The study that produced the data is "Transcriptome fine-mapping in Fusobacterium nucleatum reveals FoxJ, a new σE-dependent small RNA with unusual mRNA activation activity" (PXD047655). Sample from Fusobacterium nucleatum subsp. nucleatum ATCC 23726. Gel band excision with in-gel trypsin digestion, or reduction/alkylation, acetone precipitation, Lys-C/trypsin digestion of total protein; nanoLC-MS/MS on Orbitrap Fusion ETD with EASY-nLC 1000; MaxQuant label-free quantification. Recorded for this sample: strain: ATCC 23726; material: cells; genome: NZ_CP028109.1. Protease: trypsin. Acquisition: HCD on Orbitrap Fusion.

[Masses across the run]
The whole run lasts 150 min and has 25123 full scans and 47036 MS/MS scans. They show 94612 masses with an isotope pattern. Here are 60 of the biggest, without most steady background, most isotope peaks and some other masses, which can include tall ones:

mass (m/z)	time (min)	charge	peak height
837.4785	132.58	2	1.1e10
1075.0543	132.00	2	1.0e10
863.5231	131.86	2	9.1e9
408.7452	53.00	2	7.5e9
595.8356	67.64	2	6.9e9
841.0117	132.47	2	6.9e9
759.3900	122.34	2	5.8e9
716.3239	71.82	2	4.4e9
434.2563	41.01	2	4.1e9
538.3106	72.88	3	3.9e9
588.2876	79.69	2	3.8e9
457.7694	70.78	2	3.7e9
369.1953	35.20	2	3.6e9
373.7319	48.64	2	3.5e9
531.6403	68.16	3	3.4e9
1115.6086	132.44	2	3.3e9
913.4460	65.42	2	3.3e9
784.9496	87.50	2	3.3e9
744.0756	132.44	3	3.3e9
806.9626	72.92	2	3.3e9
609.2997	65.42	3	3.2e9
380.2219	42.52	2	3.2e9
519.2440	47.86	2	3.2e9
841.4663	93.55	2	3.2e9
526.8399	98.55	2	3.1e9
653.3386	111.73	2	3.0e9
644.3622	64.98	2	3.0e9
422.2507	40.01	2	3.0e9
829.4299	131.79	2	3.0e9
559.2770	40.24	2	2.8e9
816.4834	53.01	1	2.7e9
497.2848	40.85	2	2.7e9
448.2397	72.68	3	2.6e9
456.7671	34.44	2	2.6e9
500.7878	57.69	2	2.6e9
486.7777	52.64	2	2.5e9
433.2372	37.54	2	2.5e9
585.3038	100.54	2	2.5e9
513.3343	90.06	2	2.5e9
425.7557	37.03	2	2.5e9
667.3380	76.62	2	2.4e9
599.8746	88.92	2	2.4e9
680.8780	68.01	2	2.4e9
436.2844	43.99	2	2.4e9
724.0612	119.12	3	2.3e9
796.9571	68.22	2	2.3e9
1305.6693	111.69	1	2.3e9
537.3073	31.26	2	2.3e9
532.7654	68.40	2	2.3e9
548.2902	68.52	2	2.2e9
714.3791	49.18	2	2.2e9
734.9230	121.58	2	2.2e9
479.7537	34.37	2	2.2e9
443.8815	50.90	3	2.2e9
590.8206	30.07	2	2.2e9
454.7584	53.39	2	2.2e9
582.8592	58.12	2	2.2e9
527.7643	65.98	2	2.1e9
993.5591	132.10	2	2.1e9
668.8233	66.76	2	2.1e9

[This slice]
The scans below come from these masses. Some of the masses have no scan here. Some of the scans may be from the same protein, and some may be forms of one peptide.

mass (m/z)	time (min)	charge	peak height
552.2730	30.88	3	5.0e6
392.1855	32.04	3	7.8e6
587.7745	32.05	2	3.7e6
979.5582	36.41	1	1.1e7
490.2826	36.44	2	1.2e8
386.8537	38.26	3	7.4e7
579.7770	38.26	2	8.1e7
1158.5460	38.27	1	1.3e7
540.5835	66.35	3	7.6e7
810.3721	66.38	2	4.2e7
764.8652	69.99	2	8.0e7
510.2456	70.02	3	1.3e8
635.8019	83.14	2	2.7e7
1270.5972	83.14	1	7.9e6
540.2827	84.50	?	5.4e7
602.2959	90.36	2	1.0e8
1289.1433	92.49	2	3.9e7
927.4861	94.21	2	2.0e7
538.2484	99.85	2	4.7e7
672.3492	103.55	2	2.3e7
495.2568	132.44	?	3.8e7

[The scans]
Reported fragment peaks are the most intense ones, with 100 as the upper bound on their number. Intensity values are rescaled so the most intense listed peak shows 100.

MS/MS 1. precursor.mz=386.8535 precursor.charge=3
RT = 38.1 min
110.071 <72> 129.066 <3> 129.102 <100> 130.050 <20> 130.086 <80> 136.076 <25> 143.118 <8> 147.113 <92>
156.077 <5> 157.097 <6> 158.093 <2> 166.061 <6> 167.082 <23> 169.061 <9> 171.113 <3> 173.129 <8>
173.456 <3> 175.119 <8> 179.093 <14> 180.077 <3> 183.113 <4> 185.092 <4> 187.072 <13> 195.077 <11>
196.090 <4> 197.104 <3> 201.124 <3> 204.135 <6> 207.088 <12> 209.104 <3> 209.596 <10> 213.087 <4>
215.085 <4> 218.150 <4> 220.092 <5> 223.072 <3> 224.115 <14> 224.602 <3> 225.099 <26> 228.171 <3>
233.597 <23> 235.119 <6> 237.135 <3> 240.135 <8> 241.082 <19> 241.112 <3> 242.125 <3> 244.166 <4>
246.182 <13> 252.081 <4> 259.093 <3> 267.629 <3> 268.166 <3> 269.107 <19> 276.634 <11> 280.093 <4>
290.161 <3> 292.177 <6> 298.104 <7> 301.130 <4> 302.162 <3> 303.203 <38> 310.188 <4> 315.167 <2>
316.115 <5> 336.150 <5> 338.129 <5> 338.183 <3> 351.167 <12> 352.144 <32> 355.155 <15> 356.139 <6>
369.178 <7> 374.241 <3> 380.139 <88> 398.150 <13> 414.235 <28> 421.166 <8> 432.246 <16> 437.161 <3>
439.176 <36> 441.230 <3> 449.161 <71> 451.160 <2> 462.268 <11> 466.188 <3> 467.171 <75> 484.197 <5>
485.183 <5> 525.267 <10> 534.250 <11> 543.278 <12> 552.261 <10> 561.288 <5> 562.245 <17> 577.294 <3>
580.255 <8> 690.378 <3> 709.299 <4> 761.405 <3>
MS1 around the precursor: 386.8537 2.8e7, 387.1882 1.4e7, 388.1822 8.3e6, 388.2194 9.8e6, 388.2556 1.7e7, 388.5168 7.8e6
Explained peaks: 129.10: y1-H2O, 147.11: y1, 380.14: b3-H2O, 130.09: y1-NH3, 467.17: b4-H2O, 110.07: immonium H, 303.20: y3, 414.24: y4-H2O, 225.10: internal-HS, 241.08: internal-EE-H2O, 269.11: internal-MH, 432.25: y4, 355.16: b6-H2O²⁺, 246.18: y2, 398.15: b3, 187.07: internal-EG, 543.28: y5-H2O, 207.09: internal-HS-H2O, 169.06: internal-EG-H2O, 580.26: b5-H2O, 173.13: internal-SL-CO, 298.10: internal-EEG-H2O, 356.14: internal-MHS, 157.10: internal-GV, 338.13: internal-MHS-H2O, 316.12: internal-EEG, 561.29: y5, 485.18: b4, 183.11: internal-SL-H2O, 709.30: b6-H2O, 201.12: internal-SL, 241.11: internal-MH-CO, 761.41: y7, 197.10: internal-HS-CO, 228.17: y2-H2O, 338.18: internal-HSL, 259.09: internal-EE
Putative peptide: EMHSLEEGVK (prob. 0.99)
Protein: ADP-L-glycero-D-manno-heptose-6-epimerase (hldD, Q8RIA5)

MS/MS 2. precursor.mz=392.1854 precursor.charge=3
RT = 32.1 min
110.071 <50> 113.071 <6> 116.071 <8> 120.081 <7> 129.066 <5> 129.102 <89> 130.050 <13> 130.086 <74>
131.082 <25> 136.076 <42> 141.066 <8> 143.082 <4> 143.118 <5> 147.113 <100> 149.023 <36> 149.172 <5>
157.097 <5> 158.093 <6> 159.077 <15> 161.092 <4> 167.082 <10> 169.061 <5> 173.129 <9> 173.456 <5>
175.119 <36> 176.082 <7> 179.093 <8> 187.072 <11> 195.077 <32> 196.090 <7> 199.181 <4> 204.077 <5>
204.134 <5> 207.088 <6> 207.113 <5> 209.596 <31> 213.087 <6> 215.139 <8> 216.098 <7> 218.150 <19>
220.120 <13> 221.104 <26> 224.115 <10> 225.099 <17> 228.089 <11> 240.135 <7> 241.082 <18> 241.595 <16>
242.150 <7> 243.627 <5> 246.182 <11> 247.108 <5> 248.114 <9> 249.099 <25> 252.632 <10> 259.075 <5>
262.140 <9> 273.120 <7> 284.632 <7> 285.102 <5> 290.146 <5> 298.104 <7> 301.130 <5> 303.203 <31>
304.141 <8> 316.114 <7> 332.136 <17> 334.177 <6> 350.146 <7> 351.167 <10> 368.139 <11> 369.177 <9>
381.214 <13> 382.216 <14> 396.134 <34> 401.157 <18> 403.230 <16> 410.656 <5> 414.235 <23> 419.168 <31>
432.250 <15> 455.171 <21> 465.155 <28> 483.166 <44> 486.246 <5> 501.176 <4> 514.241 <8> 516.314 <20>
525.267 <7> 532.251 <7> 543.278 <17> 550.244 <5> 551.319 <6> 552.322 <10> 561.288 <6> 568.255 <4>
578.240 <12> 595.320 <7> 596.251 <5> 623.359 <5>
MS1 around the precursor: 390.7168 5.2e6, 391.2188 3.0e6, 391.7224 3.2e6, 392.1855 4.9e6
Relative to scan 1, this peptide measures about 16.00 Da heavier. Shared peaks include scan 1's y1, y2, y3, y4 and y5. Shifted by that mass: that scan's b4 to 501.18.
Explained peaks: 147.11: y1, 129.10: y1-H2O, 130.09: y1-NH3, 110.07: immonium H, 483.17: b4-H2O, 396.13: b3-H2O, 303.20: y3, 414.24: y4-H2O, 543.28: y5-H2O, 432.25: y4, 246.18: y2, 298.10: internal-EEG-H2O, 350.15: b3-CH4SO, 316.11: internal-EEG, 561.29: y5, 213.09: b2-CH4SO, 596.25: b5-H2O, 259.08: b2-H2O, 501.18: b4
Putative peptide: EM[Oxidation]HSLEEGVK (prob. 0.99)
Protein: ADP-L-glycero-D-manno-heptose-6-epimerase (hldD, Q8RIA5)

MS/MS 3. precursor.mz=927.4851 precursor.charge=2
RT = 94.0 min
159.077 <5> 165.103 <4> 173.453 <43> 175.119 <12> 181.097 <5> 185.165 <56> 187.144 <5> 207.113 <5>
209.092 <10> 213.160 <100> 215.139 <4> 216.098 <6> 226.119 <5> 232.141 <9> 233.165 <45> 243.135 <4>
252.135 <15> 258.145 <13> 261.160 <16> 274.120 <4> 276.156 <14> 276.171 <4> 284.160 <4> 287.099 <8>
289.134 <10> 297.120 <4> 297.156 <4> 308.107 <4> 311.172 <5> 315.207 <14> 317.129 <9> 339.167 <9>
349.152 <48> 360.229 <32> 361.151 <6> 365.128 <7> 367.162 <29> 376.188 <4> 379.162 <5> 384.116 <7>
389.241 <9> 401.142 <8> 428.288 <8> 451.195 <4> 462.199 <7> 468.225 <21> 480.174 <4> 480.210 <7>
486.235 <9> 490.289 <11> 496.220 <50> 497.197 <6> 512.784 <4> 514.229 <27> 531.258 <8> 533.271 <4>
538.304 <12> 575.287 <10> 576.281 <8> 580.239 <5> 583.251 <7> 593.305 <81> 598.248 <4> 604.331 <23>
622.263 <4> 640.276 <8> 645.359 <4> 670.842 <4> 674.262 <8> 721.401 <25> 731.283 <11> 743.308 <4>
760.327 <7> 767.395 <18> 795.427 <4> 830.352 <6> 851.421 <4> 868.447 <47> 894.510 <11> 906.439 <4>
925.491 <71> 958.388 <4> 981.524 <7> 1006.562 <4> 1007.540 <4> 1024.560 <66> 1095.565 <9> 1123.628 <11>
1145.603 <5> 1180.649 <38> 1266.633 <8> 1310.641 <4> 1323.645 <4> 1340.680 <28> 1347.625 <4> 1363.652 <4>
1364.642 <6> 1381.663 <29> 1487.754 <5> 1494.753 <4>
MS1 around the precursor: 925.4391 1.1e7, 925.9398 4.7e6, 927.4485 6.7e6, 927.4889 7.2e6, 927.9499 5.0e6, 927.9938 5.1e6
Explained peaks: 213.16: b2, 185.17: a2, 868.45: y7, 360.23: b3, 1381.66: y12, 604.33: y5, 767.40: y6, 276.16: y2, 258.15: y2-H2O, 490.29: y4, 1095.57: y9, 389.24: y3, 287.10: internal-N[Deamidated]GN, 401.14: internal-N[Deamidated]GNN, 1266.63: y11, 480.21: internal-TYNT, 981.52: y8, 361.15: internal-TYN-H2O, 1364.64: y12-NH3, 379.16: internal-TYN, 376.19: internal-FIN[Deamidated], 1494.75: y13, 851.42: y7-NH3, 645.36: b6, 1363.65: y12-H2O
Putative peptide: VLFIN[Deamidated]GNNITYNTIEK (prob. 0.99)
Protein: Uncharacterized protein (HMPREF0397_1477, D5RE42)

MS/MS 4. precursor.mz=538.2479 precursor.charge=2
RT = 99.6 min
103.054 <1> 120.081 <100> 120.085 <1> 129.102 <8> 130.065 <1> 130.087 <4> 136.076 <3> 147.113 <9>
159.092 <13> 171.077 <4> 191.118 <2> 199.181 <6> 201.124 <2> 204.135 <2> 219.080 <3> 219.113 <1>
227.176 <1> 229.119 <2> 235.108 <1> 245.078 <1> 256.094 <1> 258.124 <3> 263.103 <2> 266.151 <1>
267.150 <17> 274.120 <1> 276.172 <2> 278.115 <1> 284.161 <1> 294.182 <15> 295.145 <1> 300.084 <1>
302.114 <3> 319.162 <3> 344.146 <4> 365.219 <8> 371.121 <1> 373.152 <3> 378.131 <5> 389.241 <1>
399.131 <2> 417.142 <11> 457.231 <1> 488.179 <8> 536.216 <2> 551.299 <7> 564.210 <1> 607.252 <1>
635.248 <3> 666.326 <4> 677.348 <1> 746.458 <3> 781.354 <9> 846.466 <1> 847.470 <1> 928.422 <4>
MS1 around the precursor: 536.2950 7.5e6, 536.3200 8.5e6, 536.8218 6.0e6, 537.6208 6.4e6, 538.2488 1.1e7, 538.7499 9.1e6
Explained peaks: 120.08: immonium F, 267.15: a2, 294.18: y2, 159.09: immonium W, 417.14: internal-DDW, 781.35: y6, 147.11: y1, 488.18: internal-DDWA, 365.22: y3, 129.10: y1-H2O, 551.30: y4, 378.13: internal-FDD, 928.42: y7, 130.09: y1-NH3, 666.33: y5, 258.12: internal-WA, 302.11: internal-DW, 373.15: internal-DWA, 191.12: internal-AF-CO, 276.17: y2-H2O, 263.10: internal-FD, 274.12: internal-DW-CO, 219.11: internal-AF, 235.11: internal-FD-CO, 564.21: internal-FDDW, 295.15: b2
Putative peptide: FFDDWAFK (prob. 0.99)
Protein: ADP-L-glycero-D-manno-heptose-6-epimerase (hldD, Q8RIA5)

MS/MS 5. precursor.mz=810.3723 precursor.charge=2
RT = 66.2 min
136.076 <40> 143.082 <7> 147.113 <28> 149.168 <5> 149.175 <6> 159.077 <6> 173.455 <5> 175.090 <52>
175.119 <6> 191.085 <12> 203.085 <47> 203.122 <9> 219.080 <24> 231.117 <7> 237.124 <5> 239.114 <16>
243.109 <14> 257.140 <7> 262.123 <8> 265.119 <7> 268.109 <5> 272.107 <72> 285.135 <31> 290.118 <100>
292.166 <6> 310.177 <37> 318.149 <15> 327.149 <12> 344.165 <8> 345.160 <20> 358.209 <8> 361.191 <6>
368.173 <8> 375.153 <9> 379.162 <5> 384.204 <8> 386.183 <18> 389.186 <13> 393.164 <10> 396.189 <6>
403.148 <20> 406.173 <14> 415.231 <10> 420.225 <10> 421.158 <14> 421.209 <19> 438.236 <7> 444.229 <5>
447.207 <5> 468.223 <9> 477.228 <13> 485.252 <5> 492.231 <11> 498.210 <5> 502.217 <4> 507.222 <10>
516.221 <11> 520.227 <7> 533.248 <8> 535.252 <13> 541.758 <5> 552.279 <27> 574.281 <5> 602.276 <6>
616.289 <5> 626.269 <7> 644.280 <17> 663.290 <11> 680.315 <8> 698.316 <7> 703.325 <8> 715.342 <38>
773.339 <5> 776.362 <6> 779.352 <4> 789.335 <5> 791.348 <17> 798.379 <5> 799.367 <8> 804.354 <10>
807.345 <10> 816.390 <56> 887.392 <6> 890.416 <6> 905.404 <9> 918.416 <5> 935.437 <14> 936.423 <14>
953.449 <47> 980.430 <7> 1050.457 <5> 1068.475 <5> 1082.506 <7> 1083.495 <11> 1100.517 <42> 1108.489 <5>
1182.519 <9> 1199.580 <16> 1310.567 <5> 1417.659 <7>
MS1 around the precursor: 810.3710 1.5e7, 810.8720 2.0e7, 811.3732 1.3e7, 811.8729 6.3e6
Explained peaks: 290.12: b3, 272.11: b3-H2O, 816.39: y6, 175.09: a2, 203.09: b2, 953.45: y7, 1100.52: y8, 136.08: immonium Y, 715.34: y5, 310.18: y2, 285.14: internal-FH, 147.11: y1, 552.28: y4, 219.08: internal-SM, 403.15: b4-H2O, 421.21: y3-NH3, 386.18: internal-FHT, 1199.58: y9, 239.11: internal-HT, 318.15: internal-SMV, 406.17: internal-YNQ, 243.11: internal-NQ, 936.42: y7-NH3, 421.16: b4, 935.44: y7-H2O, 389.19: internal-ASMV, 535.25: y4-NH3, 477.23: y7²⁺, 191.09: internal-SM-CO, 516.22: internal-HTYN, 1083.50: y8-NH3, 492.23: a5, 393.16: a4, 420.23: y3-H2O, 804.35: b7, 507.22: internal-TYNQ, 1182.52: b10, 203.12: internal-MV-CO, 905.40: b8, 468.22: y7-H2O²⁺, 262.12: a3, 799.37: y6-NH3, 368.17: internal-FHT-H2O, 384.20: internal-VFH, 698.32: y5-NH3, 231.12: internal-MV, 265.12: internal-TY, 1082.51: y8-H2O, 520.23: b5, 438.24: y3, 257.14: internal-FH-CO, 1417.66: y11, 159.08: internal-AS, 776.36: a7, 887.39: b8-H2O, 292.17: y2-H2O, 1310.57: b11, 1068.48: b9, 237.12: internal-TY-CO, 1050.46: b9-H2O, 485.25: internal-VFHT, 379.16: internal-TYN, 798.38: y6-H2O, 541.76: y8-H2O²⁺, 502.22: b5-H2O
Putative peptide: MASMVFHTYNQYK (prob. 0.99)
Protein: ADP-L-glycero-D-manno-heptose-6-epimerase (hldD, Q8RIA5)

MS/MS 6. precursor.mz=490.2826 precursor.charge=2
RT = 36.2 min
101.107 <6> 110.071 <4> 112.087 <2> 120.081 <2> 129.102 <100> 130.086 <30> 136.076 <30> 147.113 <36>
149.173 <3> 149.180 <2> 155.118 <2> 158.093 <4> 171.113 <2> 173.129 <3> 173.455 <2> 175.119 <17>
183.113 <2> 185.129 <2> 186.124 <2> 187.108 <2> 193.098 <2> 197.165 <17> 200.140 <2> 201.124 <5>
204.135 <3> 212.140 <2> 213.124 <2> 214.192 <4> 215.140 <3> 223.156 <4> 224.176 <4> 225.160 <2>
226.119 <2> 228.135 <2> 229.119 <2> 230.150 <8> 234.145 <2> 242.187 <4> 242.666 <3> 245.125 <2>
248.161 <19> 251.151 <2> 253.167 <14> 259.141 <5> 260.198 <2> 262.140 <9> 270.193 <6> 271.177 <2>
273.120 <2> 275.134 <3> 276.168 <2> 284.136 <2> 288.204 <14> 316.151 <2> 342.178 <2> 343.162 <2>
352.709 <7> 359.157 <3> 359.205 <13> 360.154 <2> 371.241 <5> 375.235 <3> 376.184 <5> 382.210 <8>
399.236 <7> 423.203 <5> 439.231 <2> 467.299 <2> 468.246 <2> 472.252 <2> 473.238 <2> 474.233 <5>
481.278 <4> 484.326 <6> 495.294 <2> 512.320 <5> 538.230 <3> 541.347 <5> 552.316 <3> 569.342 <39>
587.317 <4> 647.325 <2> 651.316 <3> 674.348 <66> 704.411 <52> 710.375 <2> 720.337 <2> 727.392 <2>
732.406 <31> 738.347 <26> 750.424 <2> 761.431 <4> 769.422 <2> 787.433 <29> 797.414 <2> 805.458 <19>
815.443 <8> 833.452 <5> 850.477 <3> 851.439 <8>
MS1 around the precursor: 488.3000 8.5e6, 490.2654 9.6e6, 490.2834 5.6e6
Explained peaks: 129.10: y1-H2O, 704.41: a6, 569.34: b5, 147.11: y1, 732.41: b6, 136.08: immonium Y, 130.09: y1-NH3, 805.46: a7, 248.16: y2, 253.17: b2-NH3, 382.21: b3-NH3, 815.44: b7-H2O, 230.15: y2-H2O, 399.24: b3, 270.19: b2, 101.11: immonium K, 484.33: a4, 833.45: b7, 541.35: a5, 371.24: a3, 512.32: b4, 481.28: parent-H2O²⁺, 552.32: b5-NH3, 710.38: y6, 276.17: b5-H2O²⁺, 468.25: y4, 112.09: immonium R-NH3, 495.29: b4-NH3
Putative peptide: LREIGYTK (prob. 0.99)
Protein: ADP-L-glycero-D-manno-heptose-6-epimerase (hldD, Q8RIA5)
Further peaks fit a co-eluting peptide: KISLDM[Oxidation]TR [z=2] - 175.12: y1, 242.19: b2, 423.20: y3, 538.23: y4, 651.32: y5, 738.35: y6

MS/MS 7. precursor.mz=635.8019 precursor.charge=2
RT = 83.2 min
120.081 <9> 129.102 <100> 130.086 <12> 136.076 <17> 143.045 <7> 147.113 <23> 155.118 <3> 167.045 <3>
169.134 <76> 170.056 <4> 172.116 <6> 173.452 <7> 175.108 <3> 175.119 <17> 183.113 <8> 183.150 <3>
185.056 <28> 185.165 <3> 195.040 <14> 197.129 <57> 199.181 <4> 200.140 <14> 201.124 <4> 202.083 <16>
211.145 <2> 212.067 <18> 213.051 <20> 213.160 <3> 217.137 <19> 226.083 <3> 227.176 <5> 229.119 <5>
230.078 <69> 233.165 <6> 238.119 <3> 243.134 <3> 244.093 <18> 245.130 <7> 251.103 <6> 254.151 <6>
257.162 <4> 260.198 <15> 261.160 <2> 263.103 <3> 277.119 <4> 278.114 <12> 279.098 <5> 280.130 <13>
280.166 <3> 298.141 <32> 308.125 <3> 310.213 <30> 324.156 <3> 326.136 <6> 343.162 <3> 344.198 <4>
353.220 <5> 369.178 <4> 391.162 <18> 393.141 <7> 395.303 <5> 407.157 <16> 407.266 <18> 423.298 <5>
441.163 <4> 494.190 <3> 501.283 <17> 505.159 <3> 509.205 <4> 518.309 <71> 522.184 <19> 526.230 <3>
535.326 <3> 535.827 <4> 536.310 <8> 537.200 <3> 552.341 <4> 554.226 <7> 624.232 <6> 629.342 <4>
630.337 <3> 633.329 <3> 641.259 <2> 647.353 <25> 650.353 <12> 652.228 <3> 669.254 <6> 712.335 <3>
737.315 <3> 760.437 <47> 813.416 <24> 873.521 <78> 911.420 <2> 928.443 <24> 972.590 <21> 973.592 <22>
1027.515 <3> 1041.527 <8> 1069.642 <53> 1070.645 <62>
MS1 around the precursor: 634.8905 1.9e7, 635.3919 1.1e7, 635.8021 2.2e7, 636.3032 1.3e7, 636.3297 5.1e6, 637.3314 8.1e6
Explained peaks: 129.10: y1-H2O, 230.08: b2, 813.42: y6, 928.44: y7, 147.11: y1, 213.05: b2-NH3, 522.18: internal-DYNE, 212.07: b2-H2O, 391.16: internal-NEF, 407.27: y3, 136.08: immonium Y, 202.08: a2, 407.16: internal-YNE, 260.20: y2, 650.35: y5, 130.09: y1-NH3, 120.08: immonium F, 536.31: y4, 1041.53: y8, 393.14: internal-DYN, 554.23: internal-YNEF, 326.14: b3-NH3, 441.16: b4-NH3, 343.16: b3, 633.33: y5-NH3, 911.42: y7-NH3
Putative peptide: DNLDYNEFIK (prob. 0.99)
Protein: Uncharacterized protein (HMPREF0397_1477, D5RE42)
Further peaks fit a co-eluting peptide: AKPVLLEPFVR [z=2] - 175.12: y1, 200.14: b2, 518.31: y4, 647.35: y5, 760.44: y6, 873.52: y7, 972.59: y8, 1069.64: y9

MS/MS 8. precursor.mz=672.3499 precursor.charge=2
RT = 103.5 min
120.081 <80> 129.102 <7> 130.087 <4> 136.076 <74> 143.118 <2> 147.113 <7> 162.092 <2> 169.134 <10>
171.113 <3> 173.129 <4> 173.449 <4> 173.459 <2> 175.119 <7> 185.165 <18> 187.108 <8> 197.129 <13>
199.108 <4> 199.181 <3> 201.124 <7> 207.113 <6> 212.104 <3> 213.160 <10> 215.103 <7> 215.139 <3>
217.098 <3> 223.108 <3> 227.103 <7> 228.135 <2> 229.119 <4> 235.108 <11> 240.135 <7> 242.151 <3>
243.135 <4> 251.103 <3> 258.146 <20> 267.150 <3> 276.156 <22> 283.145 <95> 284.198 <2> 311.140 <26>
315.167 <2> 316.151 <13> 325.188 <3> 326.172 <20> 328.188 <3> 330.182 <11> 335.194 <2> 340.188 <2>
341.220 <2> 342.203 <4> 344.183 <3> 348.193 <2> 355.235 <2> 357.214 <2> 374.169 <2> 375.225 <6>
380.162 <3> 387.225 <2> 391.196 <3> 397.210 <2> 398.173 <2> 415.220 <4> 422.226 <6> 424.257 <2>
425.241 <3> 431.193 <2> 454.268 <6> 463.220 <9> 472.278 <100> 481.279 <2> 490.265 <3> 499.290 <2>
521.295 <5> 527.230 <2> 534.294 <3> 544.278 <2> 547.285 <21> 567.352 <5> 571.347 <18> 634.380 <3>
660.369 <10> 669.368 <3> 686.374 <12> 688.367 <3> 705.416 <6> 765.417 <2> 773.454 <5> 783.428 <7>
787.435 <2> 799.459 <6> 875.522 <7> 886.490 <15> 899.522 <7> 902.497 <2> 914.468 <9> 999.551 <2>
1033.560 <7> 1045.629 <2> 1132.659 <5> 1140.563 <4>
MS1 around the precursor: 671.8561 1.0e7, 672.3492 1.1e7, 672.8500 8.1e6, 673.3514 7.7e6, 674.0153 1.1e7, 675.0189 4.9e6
Explained peaks: 472.28: y4, 283.15: a2, 120.08: immonium F, 136.08: immonium Y, 311.14: b2, 276.16: y2, 258.15: y2-H2O, 326.17: internal-PVE, 571.35: y5, 886.49: y8, 197.13: internal-VP, 316.15: internal-SID, 686.37: y6, 330.18: internal-FSI-H2O, 235.11: internal-FS, 169.13: internal-VP-CO, 463.22: internal-FSID, 187.11: internal-DV-CO, 129.10: y1-H2O, 201.12: internal-SI, 215.10: internal-DV, 147.11: y1, 1033.56: y9, 207.11: internal-FS-CO, 454.27: y4-H2O, 375.23: y3, 799.46: y7, 173.13: internal-SI-CO, 130.09: y1-NH3, 229.12: internal-ID, 415.22: internal-SIDV, 380.16: internal-YFS-H2O, 425.24: internal-IDVP, 217.10: internal-FS-H2O, 328.19: internal-IDV, 348.19: internal-FSI, 527.23: b4-H2O, 398.17: internal-YFS, 357.21: y3-H2O
Putative peptide: FYFSIDVPVEK (prob. 0.99)
Protein: Uncharacterized protein (HMPREF0397_1477, D5RE42)

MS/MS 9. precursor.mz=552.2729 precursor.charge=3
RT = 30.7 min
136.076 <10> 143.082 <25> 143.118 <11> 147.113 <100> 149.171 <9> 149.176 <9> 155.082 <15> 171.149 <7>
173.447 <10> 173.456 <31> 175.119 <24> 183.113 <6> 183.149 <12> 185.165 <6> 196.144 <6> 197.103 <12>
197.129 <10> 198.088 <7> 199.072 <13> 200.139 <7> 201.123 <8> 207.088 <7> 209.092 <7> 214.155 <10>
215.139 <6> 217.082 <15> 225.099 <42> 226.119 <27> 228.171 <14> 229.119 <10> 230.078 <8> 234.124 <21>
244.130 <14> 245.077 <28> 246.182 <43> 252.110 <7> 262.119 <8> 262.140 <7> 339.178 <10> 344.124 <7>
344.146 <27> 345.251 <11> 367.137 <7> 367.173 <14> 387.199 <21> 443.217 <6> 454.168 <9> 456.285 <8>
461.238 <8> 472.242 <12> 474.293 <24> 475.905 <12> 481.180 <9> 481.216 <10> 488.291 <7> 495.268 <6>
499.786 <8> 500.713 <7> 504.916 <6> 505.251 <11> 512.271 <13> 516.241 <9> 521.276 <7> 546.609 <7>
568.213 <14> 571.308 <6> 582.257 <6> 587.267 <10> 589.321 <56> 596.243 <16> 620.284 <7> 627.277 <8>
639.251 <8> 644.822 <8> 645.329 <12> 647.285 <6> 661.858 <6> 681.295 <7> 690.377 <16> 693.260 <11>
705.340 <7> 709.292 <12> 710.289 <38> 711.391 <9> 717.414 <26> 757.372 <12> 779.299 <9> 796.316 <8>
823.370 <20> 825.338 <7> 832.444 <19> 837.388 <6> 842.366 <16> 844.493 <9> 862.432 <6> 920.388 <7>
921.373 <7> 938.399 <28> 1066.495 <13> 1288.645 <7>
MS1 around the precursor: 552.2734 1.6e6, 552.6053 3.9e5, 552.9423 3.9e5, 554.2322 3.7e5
Explained peaks: 147.11: y1, 589.32: y5, 246.18: y2, 710.29: b7, 938.40: b9, 344.15: internal-N[Deamidated]EV, 717.41: y6, 143.08: b2, 474.29: y4, 823.37: b8, 832.44: y7, 596.24: b6, 228.17: y2-H2O, 367.17: b4, 1066.50: b10, 645.33: y11²⁺ isotope, 475.91: y12³⁺, 472.24: internal-LDKN[Deamidated], 345.25: y3, 693.26: b7-NH3, 505.25: y13³⁺ isotope, 481.22: b5, 339.18: a4, 454.17: internal-SHND, 481.18: internal-HNDN, 644.82: y11²⁺, 456.29: y4-H2O, 1288.65: y11, 920.39: b9-H2O, 921.37: b9-NH3, 367.14: internal-HND, 443.22: internal-N[Deamidated]EVV, 582.26: b11-H2O²⁺, 571.31: y5-H2O, 504.92: y13³⁺
Putative peptide: AASHNDNLDKN[Deamidated]EVVK (prob. 0.99)
Protein: ADP-L-glycero-D-manno-heptose-6-epimerase (hldD, Q8RIA5)

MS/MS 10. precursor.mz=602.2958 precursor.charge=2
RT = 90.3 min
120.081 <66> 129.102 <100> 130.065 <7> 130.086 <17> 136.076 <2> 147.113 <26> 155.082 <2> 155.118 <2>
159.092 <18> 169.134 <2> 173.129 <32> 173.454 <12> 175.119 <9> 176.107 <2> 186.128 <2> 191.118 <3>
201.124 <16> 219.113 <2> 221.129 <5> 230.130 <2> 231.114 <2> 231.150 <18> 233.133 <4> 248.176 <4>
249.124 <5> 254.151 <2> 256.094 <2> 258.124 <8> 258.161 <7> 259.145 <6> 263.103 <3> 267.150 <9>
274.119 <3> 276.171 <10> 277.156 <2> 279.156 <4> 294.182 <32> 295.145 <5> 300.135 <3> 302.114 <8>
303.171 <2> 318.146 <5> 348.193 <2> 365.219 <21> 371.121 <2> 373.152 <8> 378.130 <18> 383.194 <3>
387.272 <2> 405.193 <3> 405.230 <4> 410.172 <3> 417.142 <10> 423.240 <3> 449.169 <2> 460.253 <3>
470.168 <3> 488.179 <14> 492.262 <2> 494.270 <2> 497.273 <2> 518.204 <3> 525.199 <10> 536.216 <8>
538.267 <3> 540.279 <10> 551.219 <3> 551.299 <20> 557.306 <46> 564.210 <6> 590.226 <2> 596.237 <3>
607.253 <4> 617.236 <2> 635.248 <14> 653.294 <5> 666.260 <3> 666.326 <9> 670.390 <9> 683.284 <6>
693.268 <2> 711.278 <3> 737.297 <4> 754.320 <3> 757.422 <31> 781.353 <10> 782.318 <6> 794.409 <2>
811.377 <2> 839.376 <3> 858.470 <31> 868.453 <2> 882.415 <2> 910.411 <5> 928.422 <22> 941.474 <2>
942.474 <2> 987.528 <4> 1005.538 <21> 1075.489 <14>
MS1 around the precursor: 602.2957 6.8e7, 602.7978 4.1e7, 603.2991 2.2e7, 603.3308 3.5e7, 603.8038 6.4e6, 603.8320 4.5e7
Against scan 4, this peptide measures about 128.10 Da heavier. The peaks in common include scan 4's y1, y2, y3, y4, y5, y6 and y7. Shifted by that mass: scan 4's b2 to 423.24 (b3 here).
Explained peaks: 129.10: y1-H2O, 120.08: immonium F, 294.18: y2, 147.11: y1, 928.42: y7, 365.22: y3, 551.30: y4, 378.13: internal-FDD, 159.09: immonium W, 130.09: y1-NH3, 488.18: internal-DDWA, 1075.49: y8, 276.17: b2, 525.20: internal-FFDD, 417.14: internal-DDW, 781.35: y6, 666.33: y5, 373.15: internal-DWA, 258.16: b2-H2O, 259.15: b2-NH3, 564.21: internal-FDDW, 653.29: b5, 318.15: b5-H2O²⁺, 910.41: b7, 248.18: a2, 405.23: b3-H2O, 538.27: b4, 405.19: internal-WAF, 410.17: internal-FFD, 423.24: b3, 839.38: b6, 348.19: y3-NH3, 882.42: a7, 277.16: y2-NH3, 811.38: a6
Putative peptide: KFFDDWAFK (prob. 0.99)
Protein: ADP-L-glycero-D-manno-heptose-6-epimerase (hldD, Q8RIA5)

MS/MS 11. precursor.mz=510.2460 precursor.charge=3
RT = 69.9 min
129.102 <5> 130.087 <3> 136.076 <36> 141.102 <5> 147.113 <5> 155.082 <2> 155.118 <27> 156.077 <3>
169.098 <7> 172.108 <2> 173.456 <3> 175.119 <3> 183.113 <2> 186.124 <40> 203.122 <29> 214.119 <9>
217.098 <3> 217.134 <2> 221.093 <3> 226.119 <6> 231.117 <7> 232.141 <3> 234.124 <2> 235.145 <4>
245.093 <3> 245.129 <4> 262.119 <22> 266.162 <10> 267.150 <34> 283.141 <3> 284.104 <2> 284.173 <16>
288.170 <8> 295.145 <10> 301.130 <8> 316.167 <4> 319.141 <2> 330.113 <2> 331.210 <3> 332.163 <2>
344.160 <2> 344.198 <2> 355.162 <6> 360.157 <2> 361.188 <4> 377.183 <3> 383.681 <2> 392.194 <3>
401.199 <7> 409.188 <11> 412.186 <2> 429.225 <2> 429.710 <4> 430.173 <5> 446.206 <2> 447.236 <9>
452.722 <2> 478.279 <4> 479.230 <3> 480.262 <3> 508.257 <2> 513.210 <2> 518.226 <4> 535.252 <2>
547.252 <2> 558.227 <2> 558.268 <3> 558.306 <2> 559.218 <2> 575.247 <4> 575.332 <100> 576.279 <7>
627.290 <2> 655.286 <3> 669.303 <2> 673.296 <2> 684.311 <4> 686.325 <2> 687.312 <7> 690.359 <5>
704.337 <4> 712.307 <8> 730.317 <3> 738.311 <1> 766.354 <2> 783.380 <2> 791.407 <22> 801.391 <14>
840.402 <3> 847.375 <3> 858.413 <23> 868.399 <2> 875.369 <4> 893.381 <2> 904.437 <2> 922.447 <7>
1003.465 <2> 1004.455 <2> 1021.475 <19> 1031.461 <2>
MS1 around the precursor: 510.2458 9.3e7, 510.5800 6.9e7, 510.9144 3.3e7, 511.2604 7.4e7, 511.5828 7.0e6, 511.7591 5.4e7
Explained peaks: 136.08: immonium Y, 267.15: a2, 858.41: y7, 1021.48: y8, 284.17: y2, 801.39: y6, 409.19: b3, 266.16: y2-H2O, 295.15: b2, 447.24: y3, 401.20: y6²⁺, 576.28: y4, 687.31: y5-NH3, 355.16: internal-PQE, 129.10: y1-H2O, 147.11: y1, 430.17: internal-EYH, 429.71: y7²⁺, 704.34: y5, 361.19: internal-FNV, 518.23: internal-PQEY, 840.40: y7-H2O, 655.29: internal-PQEYH, 377.18: internal-NVY, 130.09: y1-NH3, 392.19: y6-H2O²⁺, 283.14: internal-GPQ, 480.26: a4, 558.27: y4-H2O, 686.33: y5-H2O, 412.19: internal-GPQE, 508.26: b4, 783.38: y6-H2O, 344.16: y5-NH3²⁺, 1003.47: y8-H2O, 446.21: internal-YGPQ, 429.23: y3-H2O, 1004.46: y8-NH3
Putative peptide: FFNVYGPQEYHK (prob. 0.99)
Protein: ADP-L-glycero-D-manno-heptose-6-epimerase (hldD, Q8RIA5)

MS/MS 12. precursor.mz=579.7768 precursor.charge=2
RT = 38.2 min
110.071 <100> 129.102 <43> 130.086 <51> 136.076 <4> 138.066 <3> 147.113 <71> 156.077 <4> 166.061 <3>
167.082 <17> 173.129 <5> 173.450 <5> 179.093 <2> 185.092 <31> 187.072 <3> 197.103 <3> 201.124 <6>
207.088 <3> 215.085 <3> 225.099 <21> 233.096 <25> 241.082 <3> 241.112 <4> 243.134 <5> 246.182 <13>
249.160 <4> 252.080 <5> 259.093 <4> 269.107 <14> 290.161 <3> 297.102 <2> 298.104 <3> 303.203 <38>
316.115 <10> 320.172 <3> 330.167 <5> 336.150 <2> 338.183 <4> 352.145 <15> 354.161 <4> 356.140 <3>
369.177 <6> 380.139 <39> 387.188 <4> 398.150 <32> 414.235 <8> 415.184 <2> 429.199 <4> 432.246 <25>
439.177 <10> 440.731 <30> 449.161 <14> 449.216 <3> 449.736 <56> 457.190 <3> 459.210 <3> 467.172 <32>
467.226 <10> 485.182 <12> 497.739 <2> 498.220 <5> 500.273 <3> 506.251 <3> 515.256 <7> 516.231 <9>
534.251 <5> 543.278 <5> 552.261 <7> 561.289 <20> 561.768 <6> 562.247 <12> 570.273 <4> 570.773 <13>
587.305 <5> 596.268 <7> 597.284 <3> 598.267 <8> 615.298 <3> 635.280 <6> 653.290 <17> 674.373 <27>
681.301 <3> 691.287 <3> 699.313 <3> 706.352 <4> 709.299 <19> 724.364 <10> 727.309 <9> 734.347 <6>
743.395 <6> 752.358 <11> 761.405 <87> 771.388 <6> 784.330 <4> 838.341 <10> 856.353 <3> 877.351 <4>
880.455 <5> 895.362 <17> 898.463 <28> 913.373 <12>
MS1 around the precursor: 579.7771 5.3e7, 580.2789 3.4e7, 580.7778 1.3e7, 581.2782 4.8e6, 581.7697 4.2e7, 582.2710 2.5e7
The same neutral mass as scan 1, in a different charge state and at about the same time. The peaks in common include scan 1's b3, b4, y1, y2, y3, y4, y5 and y7.
Explained peaks: 110.07: immonium H, 761.41: y7, 147.11: y1, 449.74: y8²⁺, 130.09: y1-NH3, 129.10: y1-H2O, 380.14: b3-H2O, 303.20: y3, 398.15: b3, 467.17: b4-H2O, 440.73: y8-H2O²⁺, 898.46: y8, 674.37: y6, 233.10: a2, 432.25: y4, 225.10: internal-HS, 561.29: y5, 709.30: b6-H2O, 895.36: b8-H2O, 269.11: internal-MH, 570.77: parent-H2O²⁺, 246.18: y2, 485.18: b4, 913.37: b8, 467.23: internal-HSLE, 316.12: internal-EEG, 838.34: b7-H2O, 727.31: b6, 414.24: y4-H2O, 598.27: b5, 515.26: y9²⁺, 743.40: y7-H2O, 201.12: internal-SL, 330.17: internal-SLE, 173.13: internal-SL-CO, 543.28: y5-H2O, 880.46: y8-H2O, 243.13: internal-LE, 570.27: a5, 241.11: internal-MH-CO, 429.20: internal-LEEG, 338.18: internal-HSL, 259.09: internal-EE, 298.10: internal-EEG-H2O, 241.08: internal-EE-H2O, 457.19: b8²⁺, 187.07: internal-EG, 356.14: internal-MHS, 856.35: b7, 320.17: internal-HSL-H2O, 506.25: y9-H2O²⁺, 197.10: internal-HS-CO, 699.31: a6, 207.09: internal-HS-H2O, 459.21: internal-SLEE, 415.18: internal-EEGV
Putative peptide: EMHSLEEGVK (prob. 0.99)
Protein: ADP-L-glycero-D-manno-heptose-6-epimerase (hldD, Q8RIA5)

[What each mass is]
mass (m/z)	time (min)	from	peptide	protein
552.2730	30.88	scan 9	AASHNDNLDKN[Deamidated]EVVK	hldD
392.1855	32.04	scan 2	EM[Oxidation]HSLEEGVK	hldD
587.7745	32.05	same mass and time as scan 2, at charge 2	EM[Oxidation]HSLEEGVK	hldD
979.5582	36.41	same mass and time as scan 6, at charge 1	LREIGYTK	hldD
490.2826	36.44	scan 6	LREIGYTK	hldD
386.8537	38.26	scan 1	EMHSLEEGVK	hldD
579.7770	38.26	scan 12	EMHSLEEGVK	hldD
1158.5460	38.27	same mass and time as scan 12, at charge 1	EMHSLEEGVK	hldD
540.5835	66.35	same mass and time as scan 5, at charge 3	MASMVFHTYNQYK	hldD
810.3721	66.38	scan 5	MASMVFHTYNQYK	hldD
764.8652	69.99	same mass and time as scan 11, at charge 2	FFNVYGPQEYHK	hldD
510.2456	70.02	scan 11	FFNVYGPQEYHK	hldD
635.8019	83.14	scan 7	DNLDYNEFIK	Uncharacterized protein (D5RE42)
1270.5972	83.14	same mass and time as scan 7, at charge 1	DNLDYNEFIK	Uncharacterized protein (D5RE42)
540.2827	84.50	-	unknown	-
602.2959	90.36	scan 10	KFFDDWAFK	hldD
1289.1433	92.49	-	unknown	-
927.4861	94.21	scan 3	VLFIN[Deamidated]GNNITYNTIEK	Uncharacterized protein (D5RE42)
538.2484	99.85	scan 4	FFDDWAFK	hldD
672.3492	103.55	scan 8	FYFSIDVPVEK	Uncharacterized protein (D5RE42)
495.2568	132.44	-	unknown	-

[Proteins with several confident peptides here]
- Scans 1, 2, 4, 5, 6, 9, 10, 11 and 12: 7 peptides of ADP-L-glycero-D-manno-heptose-6-epimerase (hldD, Q8RIA5). These scans cover residues 150-158, 171-182, 185-197, 264-278 and 301-318 of its 332 residues.
- Scans 3, 7 and 8: 3 peptides of Uncharacterized protein (HMPREF0397_1477, D5RE42). These scans cover residues 35-45, 122-131 and 152-167 of its 224 residues.